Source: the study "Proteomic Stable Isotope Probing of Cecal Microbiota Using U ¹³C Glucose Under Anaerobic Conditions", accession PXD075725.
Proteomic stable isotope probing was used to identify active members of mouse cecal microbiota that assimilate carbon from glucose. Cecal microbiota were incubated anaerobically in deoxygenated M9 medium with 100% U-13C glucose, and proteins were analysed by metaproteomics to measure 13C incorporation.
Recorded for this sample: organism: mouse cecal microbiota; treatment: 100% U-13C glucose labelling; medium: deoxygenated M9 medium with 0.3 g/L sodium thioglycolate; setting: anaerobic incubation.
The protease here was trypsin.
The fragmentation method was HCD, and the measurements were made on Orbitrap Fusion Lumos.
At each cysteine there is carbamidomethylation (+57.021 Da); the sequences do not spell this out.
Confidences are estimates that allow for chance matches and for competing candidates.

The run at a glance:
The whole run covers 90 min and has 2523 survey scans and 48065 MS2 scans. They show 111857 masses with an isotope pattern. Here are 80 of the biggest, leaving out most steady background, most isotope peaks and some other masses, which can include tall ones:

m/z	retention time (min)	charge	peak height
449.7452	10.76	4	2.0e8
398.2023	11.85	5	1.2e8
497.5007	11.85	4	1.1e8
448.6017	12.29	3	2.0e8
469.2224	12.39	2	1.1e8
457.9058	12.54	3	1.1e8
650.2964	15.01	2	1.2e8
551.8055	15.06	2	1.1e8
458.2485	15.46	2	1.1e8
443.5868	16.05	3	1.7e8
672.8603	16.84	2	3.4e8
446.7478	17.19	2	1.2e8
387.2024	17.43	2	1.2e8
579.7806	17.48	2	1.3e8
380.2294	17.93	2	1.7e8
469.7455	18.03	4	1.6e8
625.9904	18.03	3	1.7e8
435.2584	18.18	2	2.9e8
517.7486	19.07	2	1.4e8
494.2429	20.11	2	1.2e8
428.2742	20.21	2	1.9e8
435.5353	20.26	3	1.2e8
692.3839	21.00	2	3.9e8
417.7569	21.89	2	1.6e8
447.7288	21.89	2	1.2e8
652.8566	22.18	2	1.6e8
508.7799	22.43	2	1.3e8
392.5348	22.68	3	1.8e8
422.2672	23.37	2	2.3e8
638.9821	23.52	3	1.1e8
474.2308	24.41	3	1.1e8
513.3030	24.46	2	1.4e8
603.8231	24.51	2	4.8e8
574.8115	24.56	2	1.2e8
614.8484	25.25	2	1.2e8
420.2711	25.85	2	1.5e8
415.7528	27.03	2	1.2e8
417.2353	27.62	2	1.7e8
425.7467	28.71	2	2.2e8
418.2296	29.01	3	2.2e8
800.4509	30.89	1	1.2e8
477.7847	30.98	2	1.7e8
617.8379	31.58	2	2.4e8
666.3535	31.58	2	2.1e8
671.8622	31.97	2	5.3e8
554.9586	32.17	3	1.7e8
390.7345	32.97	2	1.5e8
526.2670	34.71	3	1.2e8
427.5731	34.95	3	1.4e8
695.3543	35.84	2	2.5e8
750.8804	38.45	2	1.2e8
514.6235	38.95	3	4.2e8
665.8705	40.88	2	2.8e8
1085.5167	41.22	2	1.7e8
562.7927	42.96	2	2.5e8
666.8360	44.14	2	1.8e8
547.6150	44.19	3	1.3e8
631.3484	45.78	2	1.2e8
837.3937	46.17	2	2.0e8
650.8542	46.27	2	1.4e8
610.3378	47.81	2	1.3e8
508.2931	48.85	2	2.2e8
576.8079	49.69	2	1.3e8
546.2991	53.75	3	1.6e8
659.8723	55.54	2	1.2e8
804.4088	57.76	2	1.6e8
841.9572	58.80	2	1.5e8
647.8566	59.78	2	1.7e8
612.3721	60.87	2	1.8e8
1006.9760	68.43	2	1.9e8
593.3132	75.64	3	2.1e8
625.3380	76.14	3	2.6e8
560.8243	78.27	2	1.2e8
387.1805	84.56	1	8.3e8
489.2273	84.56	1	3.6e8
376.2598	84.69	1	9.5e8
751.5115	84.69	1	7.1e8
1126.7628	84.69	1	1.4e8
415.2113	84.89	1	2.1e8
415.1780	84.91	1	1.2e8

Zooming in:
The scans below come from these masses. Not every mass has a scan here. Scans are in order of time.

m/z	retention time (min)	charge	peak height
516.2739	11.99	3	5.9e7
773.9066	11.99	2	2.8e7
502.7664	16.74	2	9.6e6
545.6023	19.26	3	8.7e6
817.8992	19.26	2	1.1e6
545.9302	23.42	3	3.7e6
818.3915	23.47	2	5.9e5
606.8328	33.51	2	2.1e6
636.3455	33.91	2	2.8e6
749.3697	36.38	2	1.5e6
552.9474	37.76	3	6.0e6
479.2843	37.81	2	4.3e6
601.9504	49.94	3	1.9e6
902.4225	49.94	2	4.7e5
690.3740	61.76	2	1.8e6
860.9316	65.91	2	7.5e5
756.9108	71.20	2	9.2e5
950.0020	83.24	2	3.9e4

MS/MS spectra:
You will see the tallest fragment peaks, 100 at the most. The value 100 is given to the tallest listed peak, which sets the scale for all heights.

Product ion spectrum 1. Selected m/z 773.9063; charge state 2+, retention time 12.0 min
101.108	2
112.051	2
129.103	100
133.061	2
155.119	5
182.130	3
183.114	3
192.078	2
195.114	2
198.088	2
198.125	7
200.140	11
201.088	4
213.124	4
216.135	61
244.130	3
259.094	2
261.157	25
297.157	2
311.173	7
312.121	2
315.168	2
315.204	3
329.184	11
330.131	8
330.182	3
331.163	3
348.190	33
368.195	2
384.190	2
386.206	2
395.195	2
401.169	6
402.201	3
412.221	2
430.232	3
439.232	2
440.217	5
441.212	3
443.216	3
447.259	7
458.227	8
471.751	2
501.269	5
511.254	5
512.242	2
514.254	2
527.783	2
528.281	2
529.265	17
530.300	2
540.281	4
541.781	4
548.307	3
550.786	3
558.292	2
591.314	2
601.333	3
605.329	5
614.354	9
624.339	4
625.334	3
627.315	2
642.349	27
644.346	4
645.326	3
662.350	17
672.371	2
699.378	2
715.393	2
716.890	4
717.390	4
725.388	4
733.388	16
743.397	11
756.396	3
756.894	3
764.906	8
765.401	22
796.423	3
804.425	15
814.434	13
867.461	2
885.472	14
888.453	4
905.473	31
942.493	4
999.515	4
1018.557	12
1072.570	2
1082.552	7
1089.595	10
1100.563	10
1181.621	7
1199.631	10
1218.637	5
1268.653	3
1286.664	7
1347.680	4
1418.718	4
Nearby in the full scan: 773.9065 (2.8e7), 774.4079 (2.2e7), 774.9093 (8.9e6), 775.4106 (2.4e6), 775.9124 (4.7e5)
Call: KAEEAITAAGGTVSKN (confidence 0.99)
Annotation:
101.108,a(1)
133.061,y(1)
182.130,b(2)-18
183.114,b(2)-17
198.125,int SK-18
200.140,b(2)
201.088,int AE
216.135,int SK
244.130,y(2)-17
259.094,int EE
261.157,y(2)
311.173,b(3)-18
312.121,int AEE-18
315.168,int GGTV
315.204,int VSK
329.184,b(3)
330.131,int AEE
330.182,y(3)-18
331.163,y(3)-17
348.190,y(3)
401.169,int AEEA
430.232,y(4)-17
440.217,b(4)-18
443.216,int EEAI
447.259,y(4)
458.227,b(4)
471.751,b(10)^2
501.269,y(11)-17^2
511.254,b(5)-18
512.242,b(5)-17
529.265,b(5)
530.300,y(5)-18
541.781,b(12)-18^2
548.307,y(5)
550.786,b(12)^2
591.314,b(13)-18^2
605.329,y(6)
614.354,a(6)
624.339,b(6)-18
642.349,b(6)
645.326,y(7)-17
662.350,y(7)
699.378,b(15)-17^2
725.388,b(7)-18
733.388,y(8)
743.397,b(7)
764.906,parent-18^2
765.401,parent-17^2
796.423,b(8)-18
804.425,y(9)
814.434,b(8)
867.461,b(9)-18
885.472,b(9)
888.453,y(10)-17
905.473,y(10)
942.493,b(10)
999.515,b(11)
1018.557,y(11)
1072.570,y(12)-17
1082.552,b(12)-18
1089.595,y(12)
1100.563,b(12)
1181.621,b(13)-18
1199.631,b(13)
1218.637,y(13)
1268.653,b(14)-18
1286.664,b(14)
1347.680,y(14)
1418.718,y(15)

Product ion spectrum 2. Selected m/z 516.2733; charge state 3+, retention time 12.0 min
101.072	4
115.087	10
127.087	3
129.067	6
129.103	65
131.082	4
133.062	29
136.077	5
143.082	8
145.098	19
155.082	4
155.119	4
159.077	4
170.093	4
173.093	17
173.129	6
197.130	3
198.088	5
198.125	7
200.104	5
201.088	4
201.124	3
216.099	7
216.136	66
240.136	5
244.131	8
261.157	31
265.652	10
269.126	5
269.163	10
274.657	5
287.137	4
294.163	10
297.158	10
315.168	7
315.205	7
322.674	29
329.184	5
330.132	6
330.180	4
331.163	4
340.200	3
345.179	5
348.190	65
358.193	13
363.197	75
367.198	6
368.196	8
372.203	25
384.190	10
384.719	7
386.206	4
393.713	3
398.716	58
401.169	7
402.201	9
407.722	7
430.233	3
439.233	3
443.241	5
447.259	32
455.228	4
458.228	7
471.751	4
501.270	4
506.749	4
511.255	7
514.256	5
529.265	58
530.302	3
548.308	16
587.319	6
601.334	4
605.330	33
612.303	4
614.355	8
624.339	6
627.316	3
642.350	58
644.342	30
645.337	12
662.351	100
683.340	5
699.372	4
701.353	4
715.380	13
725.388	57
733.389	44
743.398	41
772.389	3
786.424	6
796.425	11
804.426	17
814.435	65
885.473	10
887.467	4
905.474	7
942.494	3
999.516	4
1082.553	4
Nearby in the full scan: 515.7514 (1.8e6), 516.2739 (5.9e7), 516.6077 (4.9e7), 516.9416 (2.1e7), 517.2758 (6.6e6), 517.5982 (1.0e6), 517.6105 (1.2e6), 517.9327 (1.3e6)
The same neutral mass as scan 1, at another charge and at about the same time. Shared peaks include scan 1's y(3), y(4), y(5), y(6), y(7), y(8), y(9) and y(10).
Call: KAEEAITAAGGTVSKN (confidence 0.99)
Annotation:
101.072,int AG-28
115.087,int AA-28
129.067,int AG
131.082,y(2)^2
133.062,y(1)
143.082,int AA
145.098,int TA-28
155.082,int TA-18
159.077,int GT
173.093,int TA
173.129,int TV-28
198.088,int GGT-18
198.125,int SK-18
200.104,int AAG
201.088,int AE
201.124,int TV
216.099,int GGT
216.136,int SK
244.131,y(2)-17
261.157,y(2)
265.652,y(5)-18^2
274.657,y(5)^2
287.137,int AGGT
294.163,y(6)-18^2
315.168,int GGTV
315.205,int VSK
322.674,y(7)-18^2
329.184,b(3)
330.132,int AEE
330.180,y(3)-18
331.163,y(3)-17
345.179,int GTVS
348.190,y(3)
358.193,y(8)-18^2
363.197,b(7)-18^2
367.198,y(8)^2
372.203,b(7)^2
393.713,y(9)-18^2
398.716,b(8)-18^2
401.169,int AEEA
407.722,b(8)^2
430.233,y(4)-17
443.241,b(9)^2
447.259,y(4)
458.228,b(4)
471.751,b(10)^2
501.270,y(11)-17^2
511.255,b(5)-18
529.265,b(5)
530.302,y(5)-18
548.308,y(5)
587.319,y(6)-18
605.330,y(6)
614.355,a(6)
624.339,b(6)-18
642.350,b(6)
644.342,y(7)-18
662.351,y(7)
699.372,b(15)-17^2
701.353,y(15)-17^2
715.380,y(8)-18
725.388,b(7)-18
733.389,y(8)
743.398,b(7)
796.425,b(8)-18
804.426,y(9)
814.435,b(8)
885.473,b(9)
887.467,y(10)-18
905.474,y(10)
942.494,b(10)
999.516,b(11)
1082.553,b(12)-18

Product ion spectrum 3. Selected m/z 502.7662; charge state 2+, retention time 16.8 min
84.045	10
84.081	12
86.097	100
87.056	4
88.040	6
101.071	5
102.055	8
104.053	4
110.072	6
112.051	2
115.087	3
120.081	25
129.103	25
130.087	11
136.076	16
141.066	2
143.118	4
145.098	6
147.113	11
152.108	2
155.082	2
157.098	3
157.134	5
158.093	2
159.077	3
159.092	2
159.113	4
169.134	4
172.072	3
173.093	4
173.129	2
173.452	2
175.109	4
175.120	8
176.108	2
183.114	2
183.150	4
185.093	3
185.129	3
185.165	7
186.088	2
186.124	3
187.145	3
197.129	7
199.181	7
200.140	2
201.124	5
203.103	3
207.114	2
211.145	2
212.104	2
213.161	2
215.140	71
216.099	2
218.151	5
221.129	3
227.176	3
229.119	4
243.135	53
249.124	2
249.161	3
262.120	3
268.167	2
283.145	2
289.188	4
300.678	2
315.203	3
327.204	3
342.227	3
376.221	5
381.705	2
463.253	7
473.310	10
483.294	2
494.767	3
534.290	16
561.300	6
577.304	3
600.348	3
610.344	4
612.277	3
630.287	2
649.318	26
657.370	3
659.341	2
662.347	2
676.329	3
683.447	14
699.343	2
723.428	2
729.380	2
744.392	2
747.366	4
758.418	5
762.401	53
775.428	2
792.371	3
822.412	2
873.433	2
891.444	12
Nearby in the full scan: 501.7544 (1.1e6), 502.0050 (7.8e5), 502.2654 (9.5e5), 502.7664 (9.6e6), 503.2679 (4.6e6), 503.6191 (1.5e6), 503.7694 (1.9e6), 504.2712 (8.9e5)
Call: LELDASSAAK (confidence 0.99)
Annotation:
84.045,Imm-E-18
84.081,Imm-K-17
86.097,Imm-L/I
88.040,Imm-D
102.055,Imm-E
129.103,y(1)-18
130.087,y(1)-17
141.066,int AS-18
147.113,y(1)
159.077,int AS
200.140,y(2)-18
201.124,y(2)-17
215.140,a(2)
218.151,y(2)
229.119,int LD
243.135,b(2)
289.188,y(3)
376.221,y(4)
381.705,y(8)^2
463.253,y(5)
534.290,y(6)
649.318,y(7)
744.392,y(8)-18
762.401,y(8)
873.433,y(9)-18
891.444,y(9)

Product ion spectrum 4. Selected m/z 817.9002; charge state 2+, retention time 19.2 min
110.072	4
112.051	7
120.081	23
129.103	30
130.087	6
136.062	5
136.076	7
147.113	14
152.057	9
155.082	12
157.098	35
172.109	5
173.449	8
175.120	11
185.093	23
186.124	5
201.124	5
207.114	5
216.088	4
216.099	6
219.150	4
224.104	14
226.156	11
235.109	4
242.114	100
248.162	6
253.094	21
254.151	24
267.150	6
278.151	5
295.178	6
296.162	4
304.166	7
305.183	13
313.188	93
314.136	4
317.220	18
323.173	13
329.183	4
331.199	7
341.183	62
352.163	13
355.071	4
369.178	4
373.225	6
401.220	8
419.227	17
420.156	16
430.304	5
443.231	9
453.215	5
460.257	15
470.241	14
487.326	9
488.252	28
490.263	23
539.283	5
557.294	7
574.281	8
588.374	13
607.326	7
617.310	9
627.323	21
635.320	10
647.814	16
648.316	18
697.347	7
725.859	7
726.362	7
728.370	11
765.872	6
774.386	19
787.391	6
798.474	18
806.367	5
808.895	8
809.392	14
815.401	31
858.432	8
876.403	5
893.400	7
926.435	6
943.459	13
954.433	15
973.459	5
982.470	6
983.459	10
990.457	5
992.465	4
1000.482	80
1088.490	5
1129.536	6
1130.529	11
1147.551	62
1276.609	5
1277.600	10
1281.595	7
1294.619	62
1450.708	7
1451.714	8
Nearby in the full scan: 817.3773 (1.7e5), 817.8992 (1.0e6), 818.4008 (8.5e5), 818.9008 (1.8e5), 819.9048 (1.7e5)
Call: SPGVFFGQSTHANGTK (confidence 0.99)
Annotation:
110.072,Imm-H
120.081,Imm-F
129.103,y(1)-18
130.087,y(1)-17
147.113,y(1)
155.082,int PG
157.098,a(2)
185.093,b(2)
216.099,int QS
224.104,b(3)-18
242.114,b(3)
248.162,y(2)
254.151,int PGV
304.166,int GVF
305.183,y(3)
313.188,a(4)
323.173,b(4)-18
341.183,b(4)
401.220,y(4)-18
419.227,y(4)
460.257,a(5)
470.241,b(5)-18
488.252,b(5)
490.263,y(5)
574.281,y(11)^2
607.326,a(6)
617.310,b(6)-18
627.323,y(6)
635.320,b(6)
647.814,y(12)^2
648.316,y(12)^2 iso1
697.347,y(13)^2
725.859,y(14)^2
726.362,y(14)^2 iso1
728.370,y(7)
765.872,y(15)-17^2
774.386,y(15)^2
808.895,parent-18^2
809.392,parent-17^2
815.401,y(8)
926.435,y(9)-17
943.459,y(9)
982.470,y(10)-18
983.459,y(10)-17
1000.482,y(10)
1129.536,y(11)-18
1130.529,y(11)-17
1147.551,y(11)
1276.609,y(12)-18
1277.600,y(12)-17
1294.619,y(12)
1450.708,y(14)
1451.714,y(14) iso1

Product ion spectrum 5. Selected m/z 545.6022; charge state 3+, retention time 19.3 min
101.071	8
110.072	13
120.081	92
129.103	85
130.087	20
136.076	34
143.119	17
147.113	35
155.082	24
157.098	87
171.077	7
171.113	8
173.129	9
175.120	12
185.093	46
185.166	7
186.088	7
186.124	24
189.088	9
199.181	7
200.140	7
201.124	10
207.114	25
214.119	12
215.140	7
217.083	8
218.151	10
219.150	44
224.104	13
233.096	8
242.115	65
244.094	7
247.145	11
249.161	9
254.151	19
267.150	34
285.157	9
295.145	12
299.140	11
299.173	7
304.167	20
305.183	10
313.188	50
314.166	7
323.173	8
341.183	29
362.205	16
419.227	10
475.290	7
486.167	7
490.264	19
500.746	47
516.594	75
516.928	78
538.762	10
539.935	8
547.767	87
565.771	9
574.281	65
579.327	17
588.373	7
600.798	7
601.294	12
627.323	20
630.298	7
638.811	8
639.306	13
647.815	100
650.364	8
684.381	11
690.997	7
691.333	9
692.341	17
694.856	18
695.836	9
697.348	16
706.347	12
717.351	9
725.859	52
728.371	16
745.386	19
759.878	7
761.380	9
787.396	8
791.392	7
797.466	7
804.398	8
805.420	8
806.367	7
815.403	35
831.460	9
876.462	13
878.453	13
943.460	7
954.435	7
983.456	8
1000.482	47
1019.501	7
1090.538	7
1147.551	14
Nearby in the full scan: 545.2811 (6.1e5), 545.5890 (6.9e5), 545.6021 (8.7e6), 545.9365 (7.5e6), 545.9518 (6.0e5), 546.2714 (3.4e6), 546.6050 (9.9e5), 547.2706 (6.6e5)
The same neutral mass as scan 4, in a different charge state and at about the same time. The peaks in common include that scan's y(8), y(9), y(10), y(11), y(11)^2, y(12)^2, y(13)^2 and y(14)^2.
Call: SPGVFFGQSTHANGTK (confidence 0.99)
Annotation:
101.071,Imm-Q
110.072,Imm-H
120.081,Imm-F
129.103,y(1)-18
130.087,y(1)-17
147.113,y(1)
155.082,int PG
157.098,a(2)
171.077,int ST-18
185.093,b(2)
186.088,int GQ
189.088,int ST
214.119,a(3)
219.150,int VF-28
224.104,b(3)-18
242.115,b(3)
247.145,int VF
254.151,int PGV
267.150,int FF-28
295.145,int FF
304.167,int GVF
305.183,y(3)
313.188,a(4)
314.166,y(6)^2
323.173,b(4)-18
341.183,b(4)
419.227,y(4)
490.264,y(5)
500.746,y(10)^2
516.594,y(15)^3
516.928,y(15)^3 iso1
565.771,y(11)-17^2
574.281,y(11)^2
627.323,y(6)
638.811,y(12)-18^2
639.306,y(12)-17^2
647.815,y(12)^2
692.341,b(7)
697.348,y(13)^2
717.351,y(14)-17^2
725.859,y(14)^2
728.371,y(7)
815.403,y(8)
943.460,y(9)
983.456,y(10)-17
1000.482,y(10)
1147.551,y(11)

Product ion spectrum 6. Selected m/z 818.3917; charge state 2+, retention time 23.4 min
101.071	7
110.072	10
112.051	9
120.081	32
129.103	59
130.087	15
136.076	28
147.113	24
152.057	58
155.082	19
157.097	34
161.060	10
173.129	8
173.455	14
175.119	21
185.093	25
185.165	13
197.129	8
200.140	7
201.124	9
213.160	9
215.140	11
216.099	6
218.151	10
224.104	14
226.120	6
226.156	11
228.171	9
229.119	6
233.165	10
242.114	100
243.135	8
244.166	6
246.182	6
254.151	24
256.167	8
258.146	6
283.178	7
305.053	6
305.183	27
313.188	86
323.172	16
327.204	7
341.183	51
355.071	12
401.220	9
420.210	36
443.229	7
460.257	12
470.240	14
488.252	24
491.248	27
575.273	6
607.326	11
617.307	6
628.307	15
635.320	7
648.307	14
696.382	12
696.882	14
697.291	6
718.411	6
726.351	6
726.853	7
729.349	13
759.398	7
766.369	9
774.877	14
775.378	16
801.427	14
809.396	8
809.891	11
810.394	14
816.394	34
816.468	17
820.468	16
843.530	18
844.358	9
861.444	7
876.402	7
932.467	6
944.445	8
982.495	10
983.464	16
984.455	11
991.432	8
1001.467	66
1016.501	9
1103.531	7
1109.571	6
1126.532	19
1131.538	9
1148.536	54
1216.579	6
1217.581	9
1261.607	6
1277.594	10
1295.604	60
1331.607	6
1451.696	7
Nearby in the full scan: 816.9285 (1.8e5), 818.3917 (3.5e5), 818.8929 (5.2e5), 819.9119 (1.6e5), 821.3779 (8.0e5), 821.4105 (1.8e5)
Compared with scan 4, the neutral mass is about 0.98 Da heavier. Recurring here: that scan's b(2), b(3), b(4), b(5), b(6), y(1) and y(3). Moved by the same mass: that scan's y(4) to 420.210, y(5) to 491.248, y(6) to 628.307, y(7) to 729.349, y(8) to 816.394.
Call: SPGVFFGQSTHAN[+0.9840]GTK (confidence 0.99)
Annotation:
101.071,Imm-Q
110.072,Imm-H
120.081,Imm-F
129.103,y(1)-18
130.087,y(1)-17
147.113,y(1)
155.082,int PG
157.097,a(2)
185.093,b(2)
216.099,int QS
224.104,b(3)-18
242.114,b(3)
254.151,int PGV
305.183,y(3)
313.188,a(4)
323.172,b(4)-18
341.183,b(4)
401.220,int PGVF
420.210,y(4)
460.257,a(5)
470.240,b(5)-18
488.252,b(5)
491.248,y(5)
607.326,a(6)
617.307,b(6)-18
628.307,y(6)
635.320,b(6)
648.307,y(12)^2
726.351,y(14)^2
726.853,y(14)^2 iso1
729.349,y(7)
766.369,y(15)-17^2
774.877,y(15)^2
775.378,y(15)^2 iso1
809.396,parent-18^2
816.394,y(8)
944.445,y(9)
983.464,y(10)-18
1001.467,y(10)
1148.536,y(11)
1216.579,b(12)
1277.594,y(12)-18
1295.604,y(12)
1331.607,b(13)
1451.696,y(14)

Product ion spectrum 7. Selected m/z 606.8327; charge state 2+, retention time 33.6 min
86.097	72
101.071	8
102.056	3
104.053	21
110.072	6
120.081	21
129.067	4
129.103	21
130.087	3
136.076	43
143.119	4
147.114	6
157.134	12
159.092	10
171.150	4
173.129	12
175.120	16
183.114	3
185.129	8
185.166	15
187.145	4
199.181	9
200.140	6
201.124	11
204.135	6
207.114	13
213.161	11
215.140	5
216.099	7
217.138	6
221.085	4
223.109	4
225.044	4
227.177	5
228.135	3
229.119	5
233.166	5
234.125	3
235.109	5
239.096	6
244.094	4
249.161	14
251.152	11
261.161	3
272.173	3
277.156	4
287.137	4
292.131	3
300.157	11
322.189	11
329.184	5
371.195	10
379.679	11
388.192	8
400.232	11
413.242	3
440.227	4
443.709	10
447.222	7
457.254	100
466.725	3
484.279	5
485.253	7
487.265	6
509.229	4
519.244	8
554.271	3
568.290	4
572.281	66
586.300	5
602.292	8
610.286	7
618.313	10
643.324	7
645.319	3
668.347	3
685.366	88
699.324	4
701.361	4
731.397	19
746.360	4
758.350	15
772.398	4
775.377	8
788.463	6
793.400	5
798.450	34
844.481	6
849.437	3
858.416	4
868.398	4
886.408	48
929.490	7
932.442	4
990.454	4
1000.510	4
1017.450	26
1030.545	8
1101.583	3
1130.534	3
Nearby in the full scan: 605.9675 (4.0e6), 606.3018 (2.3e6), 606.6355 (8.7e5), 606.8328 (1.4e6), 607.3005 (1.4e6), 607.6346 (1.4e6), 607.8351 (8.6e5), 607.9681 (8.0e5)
Call: VLLDAVDAPSGR (confidence 0.90)
Annotation:
86.097,Imm-L/I
175.120,y(1)
185.166,a(2)
213.161,b(2)
487.265,y(5)
602.292,y(6)
701.361,y(7)
772.398,y(8)
1000.510,y(10)

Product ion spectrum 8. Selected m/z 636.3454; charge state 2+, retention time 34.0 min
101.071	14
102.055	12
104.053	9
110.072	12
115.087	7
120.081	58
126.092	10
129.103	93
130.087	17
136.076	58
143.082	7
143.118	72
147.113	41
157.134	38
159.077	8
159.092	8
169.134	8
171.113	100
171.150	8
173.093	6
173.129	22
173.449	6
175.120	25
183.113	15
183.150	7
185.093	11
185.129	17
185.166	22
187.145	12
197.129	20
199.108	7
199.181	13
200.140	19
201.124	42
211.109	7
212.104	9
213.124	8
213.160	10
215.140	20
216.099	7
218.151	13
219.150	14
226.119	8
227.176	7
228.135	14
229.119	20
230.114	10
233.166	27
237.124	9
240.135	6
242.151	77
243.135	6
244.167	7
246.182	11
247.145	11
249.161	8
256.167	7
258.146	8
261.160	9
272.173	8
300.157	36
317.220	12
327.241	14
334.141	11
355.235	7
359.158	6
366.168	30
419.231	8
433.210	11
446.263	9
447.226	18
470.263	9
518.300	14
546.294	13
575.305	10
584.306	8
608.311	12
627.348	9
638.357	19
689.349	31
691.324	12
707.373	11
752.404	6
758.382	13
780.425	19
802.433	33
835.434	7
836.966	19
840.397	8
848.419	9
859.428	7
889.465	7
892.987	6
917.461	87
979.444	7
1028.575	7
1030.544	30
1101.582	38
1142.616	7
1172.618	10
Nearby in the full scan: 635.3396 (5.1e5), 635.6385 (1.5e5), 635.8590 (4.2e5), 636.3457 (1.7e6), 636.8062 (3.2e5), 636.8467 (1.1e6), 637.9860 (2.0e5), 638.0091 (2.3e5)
Call: VAALDLNEEAVK (confidence 0.99)
Annotation:
102.055,Imm-E
129.103,y(1)-18
130.087,y(1)-17
143.118,a(2)
147.113,y(1)
171.113,b(2)
242.151,b(3)
246.182,y(2)
256.167,int AAL
300.157,int ALD
317.220,y(3)
327.241,a(4)
355.235,b(4)
446.263,y(4)
470.263,b(5)
575.305,y(5)
627.348,parent-18^2
689.349,y(6)
802.433,y(7)
917.461,y(8)
1030.544,y(9)
1101.582,y(10)
1172.618,y(11)

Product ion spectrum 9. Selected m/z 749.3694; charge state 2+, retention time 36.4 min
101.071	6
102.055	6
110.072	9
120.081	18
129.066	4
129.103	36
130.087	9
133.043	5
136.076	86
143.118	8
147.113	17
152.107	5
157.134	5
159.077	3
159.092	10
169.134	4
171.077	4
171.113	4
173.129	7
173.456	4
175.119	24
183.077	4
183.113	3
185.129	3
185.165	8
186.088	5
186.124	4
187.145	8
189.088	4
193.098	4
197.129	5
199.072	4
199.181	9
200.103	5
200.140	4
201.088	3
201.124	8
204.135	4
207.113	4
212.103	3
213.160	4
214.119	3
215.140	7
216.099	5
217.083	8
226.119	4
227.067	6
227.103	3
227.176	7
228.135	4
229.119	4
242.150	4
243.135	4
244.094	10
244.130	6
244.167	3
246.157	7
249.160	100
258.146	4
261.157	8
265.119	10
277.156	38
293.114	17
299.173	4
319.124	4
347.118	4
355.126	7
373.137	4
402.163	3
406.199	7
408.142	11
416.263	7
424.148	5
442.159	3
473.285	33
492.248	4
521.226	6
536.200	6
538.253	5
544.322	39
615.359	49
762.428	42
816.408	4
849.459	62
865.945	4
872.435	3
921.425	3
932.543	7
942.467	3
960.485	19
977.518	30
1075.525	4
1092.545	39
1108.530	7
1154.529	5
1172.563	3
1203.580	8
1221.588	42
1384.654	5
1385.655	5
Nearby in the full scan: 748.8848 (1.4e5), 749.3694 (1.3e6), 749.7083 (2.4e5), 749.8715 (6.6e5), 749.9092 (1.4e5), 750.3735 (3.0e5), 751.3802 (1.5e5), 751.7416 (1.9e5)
Call: IYEDQSFAAGGLAR (confidence 0.99)
Annotation:
101.071,Imm-Q
102.055,Imm-E
120.081,Imm-F
129.066,int AG
136.076,Imm-Y
143.118,int GL-28
157.134,int LA-28
171.113,int GL
175.119,y(1)
185.129,int LA
186.088,int AGG
200.103,int AAG
216.099,int QS
228.135,int GGL
242.150,int GLA
244.094,int DQ
246.157,y(2)
249.160,a(2)
265.119,int YE-28
277.156,b(2)
293.114,int YE
299.173,int AGGL
355.126,int EDQ-18
373.137,int EDQ
406.199,b(3)
408.142,int YED
416.263,y(4)
473.285,y(5)
521.226,b(4)
536.200,int YEDQ
544.322,y(6)
615.359,y(7)
762.428,y(8)
849.459,y(9)
960.485,y(10)-17
977.518,y(10)
1075.525,y(11)-17
1092.545,y(11)
1203.580,y(12)-18
1221.588,y(12)
1384.654,y(13)
1385.655,y(13) iso1

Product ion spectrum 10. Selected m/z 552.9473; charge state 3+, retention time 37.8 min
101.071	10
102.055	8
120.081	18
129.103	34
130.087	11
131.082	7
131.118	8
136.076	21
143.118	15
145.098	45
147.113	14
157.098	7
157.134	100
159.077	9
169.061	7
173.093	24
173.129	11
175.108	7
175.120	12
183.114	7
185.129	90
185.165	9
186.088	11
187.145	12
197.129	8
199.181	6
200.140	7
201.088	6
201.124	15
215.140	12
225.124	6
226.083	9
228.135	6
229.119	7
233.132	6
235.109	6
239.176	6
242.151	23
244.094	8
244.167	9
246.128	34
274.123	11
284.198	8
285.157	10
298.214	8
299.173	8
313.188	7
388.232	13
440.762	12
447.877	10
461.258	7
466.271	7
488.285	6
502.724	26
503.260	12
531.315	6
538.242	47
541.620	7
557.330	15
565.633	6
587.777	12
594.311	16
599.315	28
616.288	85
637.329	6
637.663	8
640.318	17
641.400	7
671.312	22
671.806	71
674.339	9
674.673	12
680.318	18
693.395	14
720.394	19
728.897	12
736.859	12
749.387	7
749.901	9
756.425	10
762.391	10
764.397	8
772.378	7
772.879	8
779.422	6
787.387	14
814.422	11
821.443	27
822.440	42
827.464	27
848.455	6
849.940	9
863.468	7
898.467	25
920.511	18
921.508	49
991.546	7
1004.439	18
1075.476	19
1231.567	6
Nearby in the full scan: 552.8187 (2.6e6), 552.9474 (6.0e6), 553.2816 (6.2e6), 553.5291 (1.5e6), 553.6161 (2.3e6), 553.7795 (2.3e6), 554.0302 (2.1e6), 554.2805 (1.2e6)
Call: IAIQGVAGCFHDAAAR (confidence 0.99)
Annotation:
101.071,Imm-Q
120.081,Imm-F
129.103,int GV-28
157.098,int GV
157.134,a(2)
175.120,y(1)
185.129,b(2)
186.088,int QG
228.135,int GVA
242.151,int IQ
285.157,int QGV
298.214,b(3)
299.173,int IQG
313.188,int AIQ
388.232,y(4)
466.271,b(5)-17
502.724,y(9)^2
503.260,y(5)
538.242,y(10)^2
587.777,y(11)^2
616.288,y(12)^2
640.318,y(6)
671.312,y(13)-18^2
671.806,y(13)-17^2
680.318,y(13)^2
693.395,b(8)-17
736.859,y(14)^2
772.378,y(15)^2
772.879,y(15)^2 iso1
787.387,y(7)
1004.439,y(9)
1075.476,y(10)
1231.567,y(12)
Probably co-isolated: LAVTYPEIAK, charge 2, m/z 552.82; its peaks: y(1) 147.113, b(3) 284.198, y(5) 557.330, y(6) 720.394, y(7) 821.443, y(8) 920.511, y(9) 991.546

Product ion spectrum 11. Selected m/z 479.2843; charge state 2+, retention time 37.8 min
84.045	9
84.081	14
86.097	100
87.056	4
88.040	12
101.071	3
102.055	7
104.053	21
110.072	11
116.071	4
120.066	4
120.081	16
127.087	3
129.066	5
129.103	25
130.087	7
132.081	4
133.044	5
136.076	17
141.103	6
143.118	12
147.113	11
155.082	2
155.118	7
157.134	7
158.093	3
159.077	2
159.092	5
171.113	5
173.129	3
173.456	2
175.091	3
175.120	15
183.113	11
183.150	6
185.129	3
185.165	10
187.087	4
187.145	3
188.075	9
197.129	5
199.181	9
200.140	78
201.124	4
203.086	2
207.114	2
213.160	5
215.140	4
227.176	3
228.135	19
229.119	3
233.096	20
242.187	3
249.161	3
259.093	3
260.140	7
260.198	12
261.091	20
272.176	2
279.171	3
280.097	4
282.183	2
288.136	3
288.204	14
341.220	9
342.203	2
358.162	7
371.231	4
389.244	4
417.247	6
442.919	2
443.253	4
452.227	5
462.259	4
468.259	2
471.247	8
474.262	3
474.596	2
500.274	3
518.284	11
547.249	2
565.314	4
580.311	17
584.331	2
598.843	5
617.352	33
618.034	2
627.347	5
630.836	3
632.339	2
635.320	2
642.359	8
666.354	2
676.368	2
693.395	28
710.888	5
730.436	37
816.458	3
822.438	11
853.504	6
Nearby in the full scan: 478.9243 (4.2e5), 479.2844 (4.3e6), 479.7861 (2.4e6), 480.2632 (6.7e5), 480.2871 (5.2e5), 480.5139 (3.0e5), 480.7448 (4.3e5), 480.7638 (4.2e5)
Call: NLIVEELK (confidence 0.90)
Annotation:
84.045,Imm-E-18
84.081,Imm-K-17
86.097,Imm-L/I
87.056,a(1)
102.055,Imm-E
129.103,y(1)-18
130.087,y(1)-17
147.113,y(1)
200.140,a(2)
228.135,b(2)
242.187,y(2)-18
260.198,y(2)
341.220,b(3)
342.203,int IVE
358.162,int VEE
371.231,y(3)-18
389.244,y(3)
471.247,int IVEE
500.274,y(4)-18
518.284,y(4)
617.352,y(5)
730.436,y(6)

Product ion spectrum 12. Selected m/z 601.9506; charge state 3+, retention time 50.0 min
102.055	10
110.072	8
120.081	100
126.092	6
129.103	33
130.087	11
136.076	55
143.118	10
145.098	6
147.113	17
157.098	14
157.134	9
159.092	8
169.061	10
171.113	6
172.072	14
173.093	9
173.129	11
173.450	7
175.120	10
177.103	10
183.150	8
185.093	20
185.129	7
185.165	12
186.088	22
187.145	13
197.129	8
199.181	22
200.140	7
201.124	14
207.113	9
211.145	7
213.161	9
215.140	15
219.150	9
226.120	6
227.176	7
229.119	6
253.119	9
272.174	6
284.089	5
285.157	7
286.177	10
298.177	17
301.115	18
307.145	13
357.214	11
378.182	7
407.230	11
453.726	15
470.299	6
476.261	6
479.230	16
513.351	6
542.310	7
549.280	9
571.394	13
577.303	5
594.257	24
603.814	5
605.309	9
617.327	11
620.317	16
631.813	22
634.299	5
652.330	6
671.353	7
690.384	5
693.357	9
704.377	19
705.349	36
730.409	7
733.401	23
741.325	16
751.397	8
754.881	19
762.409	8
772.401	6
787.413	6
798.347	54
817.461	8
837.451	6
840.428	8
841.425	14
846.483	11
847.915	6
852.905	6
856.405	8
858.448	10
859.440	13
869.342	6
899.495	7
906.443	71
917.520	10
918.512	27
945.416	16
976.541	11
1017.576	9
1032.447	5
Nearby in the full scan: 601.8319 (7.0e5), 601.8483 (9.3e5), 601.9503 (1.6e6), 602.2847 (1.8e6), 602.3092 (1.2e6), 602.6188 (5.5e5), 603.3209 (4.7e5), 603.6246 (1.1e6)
Call: NKWIETSFGFDTACK (confidence 0.99)
Annotation:
102.055,Imm-E
120.081,Imm-F
129.103,y(1)-18
130.087,y(1)-17
147.113,y(1)
159.092,Imm-W
226.120,b(2)-17
307.145,y(2)
378.182,y(3)
479.230,y(4)
542.310,b(4)
594.257,y(5)
671.353,b(5)
741.325,y(6)
772.401,b(6)
798.347,y(7)
841.425,b(7)-18
859.440,b(7)
945.416,y(8)
1032.447,y(9)

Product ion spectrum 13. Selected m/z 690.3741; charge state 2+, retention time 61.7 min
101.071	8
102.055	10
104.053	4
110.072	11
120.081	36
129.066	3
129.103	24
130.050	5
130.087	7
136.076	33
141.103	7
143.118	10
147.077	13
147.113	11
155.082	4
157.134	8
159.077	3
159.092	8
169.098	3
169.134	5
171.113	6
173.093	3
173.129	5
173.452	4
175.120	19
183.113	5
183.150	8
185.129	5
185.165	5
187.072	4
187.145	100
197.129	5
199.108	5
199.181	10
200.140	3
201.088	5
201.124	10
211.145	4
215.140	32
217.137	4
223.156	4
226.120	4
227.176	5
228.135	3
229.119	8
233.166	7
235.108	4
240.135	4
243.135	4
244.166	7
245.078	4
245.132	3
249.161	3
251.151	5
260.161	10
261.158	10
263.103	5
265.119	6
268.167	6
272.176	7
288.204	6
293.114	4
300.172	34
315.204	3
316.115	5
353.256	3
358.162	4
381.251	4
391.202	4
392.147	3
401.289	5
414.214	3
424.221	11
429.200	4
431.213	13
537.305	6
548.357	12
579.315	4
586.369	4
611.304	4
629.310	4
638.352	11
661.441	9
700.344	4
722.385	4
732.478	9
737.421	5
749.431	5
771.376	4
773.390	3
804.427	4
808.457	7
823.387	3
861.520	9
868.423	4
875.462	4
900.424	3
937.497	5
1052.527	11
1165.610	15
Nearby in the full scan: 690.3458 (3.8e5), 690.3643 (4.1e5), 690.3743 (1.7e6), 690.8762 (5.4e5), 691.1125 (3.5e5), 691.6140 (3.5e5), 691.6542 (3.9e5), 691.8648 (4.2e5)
Call: TILDEAVTLYNK (confidence 0.99)
Annotation:
102.055,Imm-E
129.103,y(1)-18
130.087,y(1)-17
136.076,Imm-Y
147.113,y(1)
187.145,a(2)
197.129,b(2)-18
215.140,b(2)
261.158,y(2)
316.115,int DEA
358.162,int LDE
424.221,y(3)
429.200,int LDEA
537.305,y(4)
638.352,y(5)
737.421,y(6)
808.457,y(7)
937.497,y(8)
1052.527,y(9)
1165.610,y(10)

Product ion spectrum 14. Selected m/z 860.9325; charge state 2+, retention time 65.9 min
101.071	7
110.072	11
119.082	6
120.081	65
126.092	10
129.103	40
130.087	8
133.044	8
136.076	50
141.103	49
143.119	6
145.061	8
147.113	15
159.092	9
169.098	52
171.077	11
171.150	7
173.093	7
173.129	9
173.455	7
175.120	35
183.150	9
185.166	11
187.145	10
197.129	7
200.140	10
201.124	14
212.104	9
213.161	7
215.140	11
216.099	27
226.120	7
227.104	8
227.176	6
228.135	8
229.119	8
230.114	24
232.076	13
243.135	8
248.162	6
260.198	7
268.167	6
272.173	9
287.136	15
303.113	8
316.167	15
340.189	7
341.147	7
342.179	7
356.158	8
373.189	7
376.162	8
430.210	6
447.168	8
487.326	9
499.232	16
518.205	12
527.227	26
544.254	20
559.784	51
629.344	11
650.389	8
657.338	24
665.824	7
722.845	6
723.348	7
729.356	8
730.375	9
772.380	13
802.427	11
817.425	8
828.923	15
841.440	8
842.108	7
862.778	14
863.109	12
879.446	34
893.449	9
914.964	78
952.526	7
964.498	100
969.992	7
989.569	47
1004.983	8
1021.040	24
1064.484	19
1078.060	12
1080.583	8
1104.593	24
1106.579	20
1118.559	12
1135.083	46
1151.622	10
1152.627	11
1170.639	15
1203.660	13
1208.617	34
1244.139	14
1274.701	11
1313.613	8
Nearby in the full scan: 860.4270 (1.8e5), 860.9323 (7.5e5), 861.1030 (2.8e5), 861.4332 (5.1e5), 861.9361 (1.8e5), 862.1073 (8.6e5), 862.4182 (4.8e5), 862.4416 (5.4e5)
Call: SGAACAVDPELYNILK (confidence 0.99)
Annotation:
129.103,y(1)-18
130.087,y(1)-17
133.044,Imm-C(cam)
136.076,Imm-Y
145.061,b(2)
147.113,y(1)
216.099,b(3)
260.198,y(2)
287.136,b(4)
447.168,b(5)
487.326,y(4)
518.205,b(6)
629.344,y(11)-17^2
650.389,y(5)
817.425,y(15)^2
989.569,y(8)
1104.593,y(9)
1203.660,y(10)
1274.701,y(11)

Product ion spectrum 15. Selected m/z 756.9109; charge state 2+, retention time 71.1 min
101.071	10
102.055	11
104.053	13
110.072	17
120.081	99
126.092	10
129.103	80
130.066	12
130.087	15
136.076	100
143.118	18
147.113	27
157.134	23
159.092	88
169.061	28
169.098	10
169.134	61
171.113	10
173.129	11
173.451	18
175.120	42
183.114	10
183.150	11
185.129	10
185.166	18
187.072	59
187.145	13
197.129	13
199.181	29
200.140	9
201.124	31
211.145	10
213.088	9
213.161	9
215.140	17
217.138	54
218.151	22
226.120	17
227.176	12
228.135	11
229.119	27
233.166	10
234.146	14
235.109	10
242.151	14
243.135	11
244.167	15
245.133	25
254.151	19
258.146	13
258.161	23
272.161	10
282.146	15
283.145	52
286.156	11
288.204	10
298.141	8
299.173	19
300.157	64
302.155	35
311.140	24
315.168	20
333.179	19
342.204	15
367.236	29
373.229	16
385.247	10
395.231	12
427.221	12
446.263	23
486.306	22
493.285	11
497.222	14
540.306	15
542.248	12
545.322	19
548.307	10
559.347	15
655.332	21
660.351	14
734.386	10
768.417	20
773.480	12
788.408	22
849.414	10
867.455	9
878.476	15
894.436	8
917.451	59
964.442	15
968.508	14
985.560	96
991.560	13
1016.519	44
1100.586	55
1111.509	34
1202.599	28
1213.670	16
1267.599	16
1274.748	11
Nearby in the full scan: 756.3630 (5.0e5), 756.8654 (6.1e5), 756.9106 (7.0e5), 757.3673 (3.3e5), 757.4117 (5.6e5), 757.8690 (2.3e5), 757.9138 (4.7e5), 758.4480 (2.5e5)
Call: unknown

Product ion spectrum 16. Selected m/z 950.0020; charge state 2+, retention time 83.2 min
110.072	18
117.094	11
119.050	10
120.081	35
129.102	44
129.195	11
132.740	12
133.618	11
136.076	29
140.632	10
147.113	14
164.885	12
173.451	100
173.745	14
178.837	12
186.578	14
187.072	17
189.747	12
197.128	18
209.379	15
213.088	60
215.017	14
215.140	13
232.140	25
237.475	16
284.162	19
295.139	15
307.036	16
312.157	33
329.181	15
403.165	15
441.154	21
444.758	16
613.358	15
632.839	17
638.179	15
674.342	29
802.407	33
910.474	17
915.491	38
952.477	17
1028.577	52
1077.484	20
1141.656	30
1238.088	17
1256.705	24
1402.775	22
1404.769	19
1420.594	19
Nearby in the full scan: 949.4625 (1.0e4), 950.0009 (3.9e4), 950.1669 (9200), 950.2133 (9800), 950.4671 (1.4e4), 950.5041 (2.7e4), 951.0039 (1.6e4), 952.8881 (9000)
Call: ANPDVFNILLQVLDDGR (confidence 0.90)
Annotation:
120.081,Imm-F
232.140,y(2)
312.157,int PDV
674.342,y(6)
802.407,y(7)
915.491,y(8)
1028.577,y(9)
1141.656,y(10)
1402.775,y(12)

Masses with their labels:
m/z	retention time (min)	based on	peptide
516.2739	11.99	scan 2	KAEEAITAAGGTVSKN
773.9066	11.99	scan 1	KAEEAITAAGGTVSKN
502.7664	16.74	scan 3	LELDASSAAK
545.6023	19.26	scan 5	SPGVFFGQSTHANGTK
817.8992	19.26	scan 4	SPGVFFGQSTHANGTK
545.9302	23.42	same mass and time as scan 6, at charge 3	SPGVFFGQSTHAN[+0.9840]GTK
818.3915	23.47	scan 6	SPGVFFGQSTHAN[+0.9840]GTK
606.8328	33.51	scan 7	VLLDAVDAPSGR
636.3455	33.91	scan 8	VAALDLNEEAVK
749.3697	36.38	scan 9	IYEDQSFAAGGLAR
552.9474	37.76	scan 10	IAIQGVAGCFHDAAAR
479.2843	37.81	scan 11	NLIVEELK
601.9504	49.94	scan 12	NKWIETSFGFDTACK
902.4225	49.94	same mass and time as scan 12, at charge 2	NKWIETSFGFDTACK
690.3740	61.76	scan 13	TILDEAVTLYNK
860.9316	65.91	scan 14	SGAACAVDPELYNILK
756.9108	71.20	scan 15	unknown
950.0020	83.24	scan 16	ANPDVFNILLQVLDDGR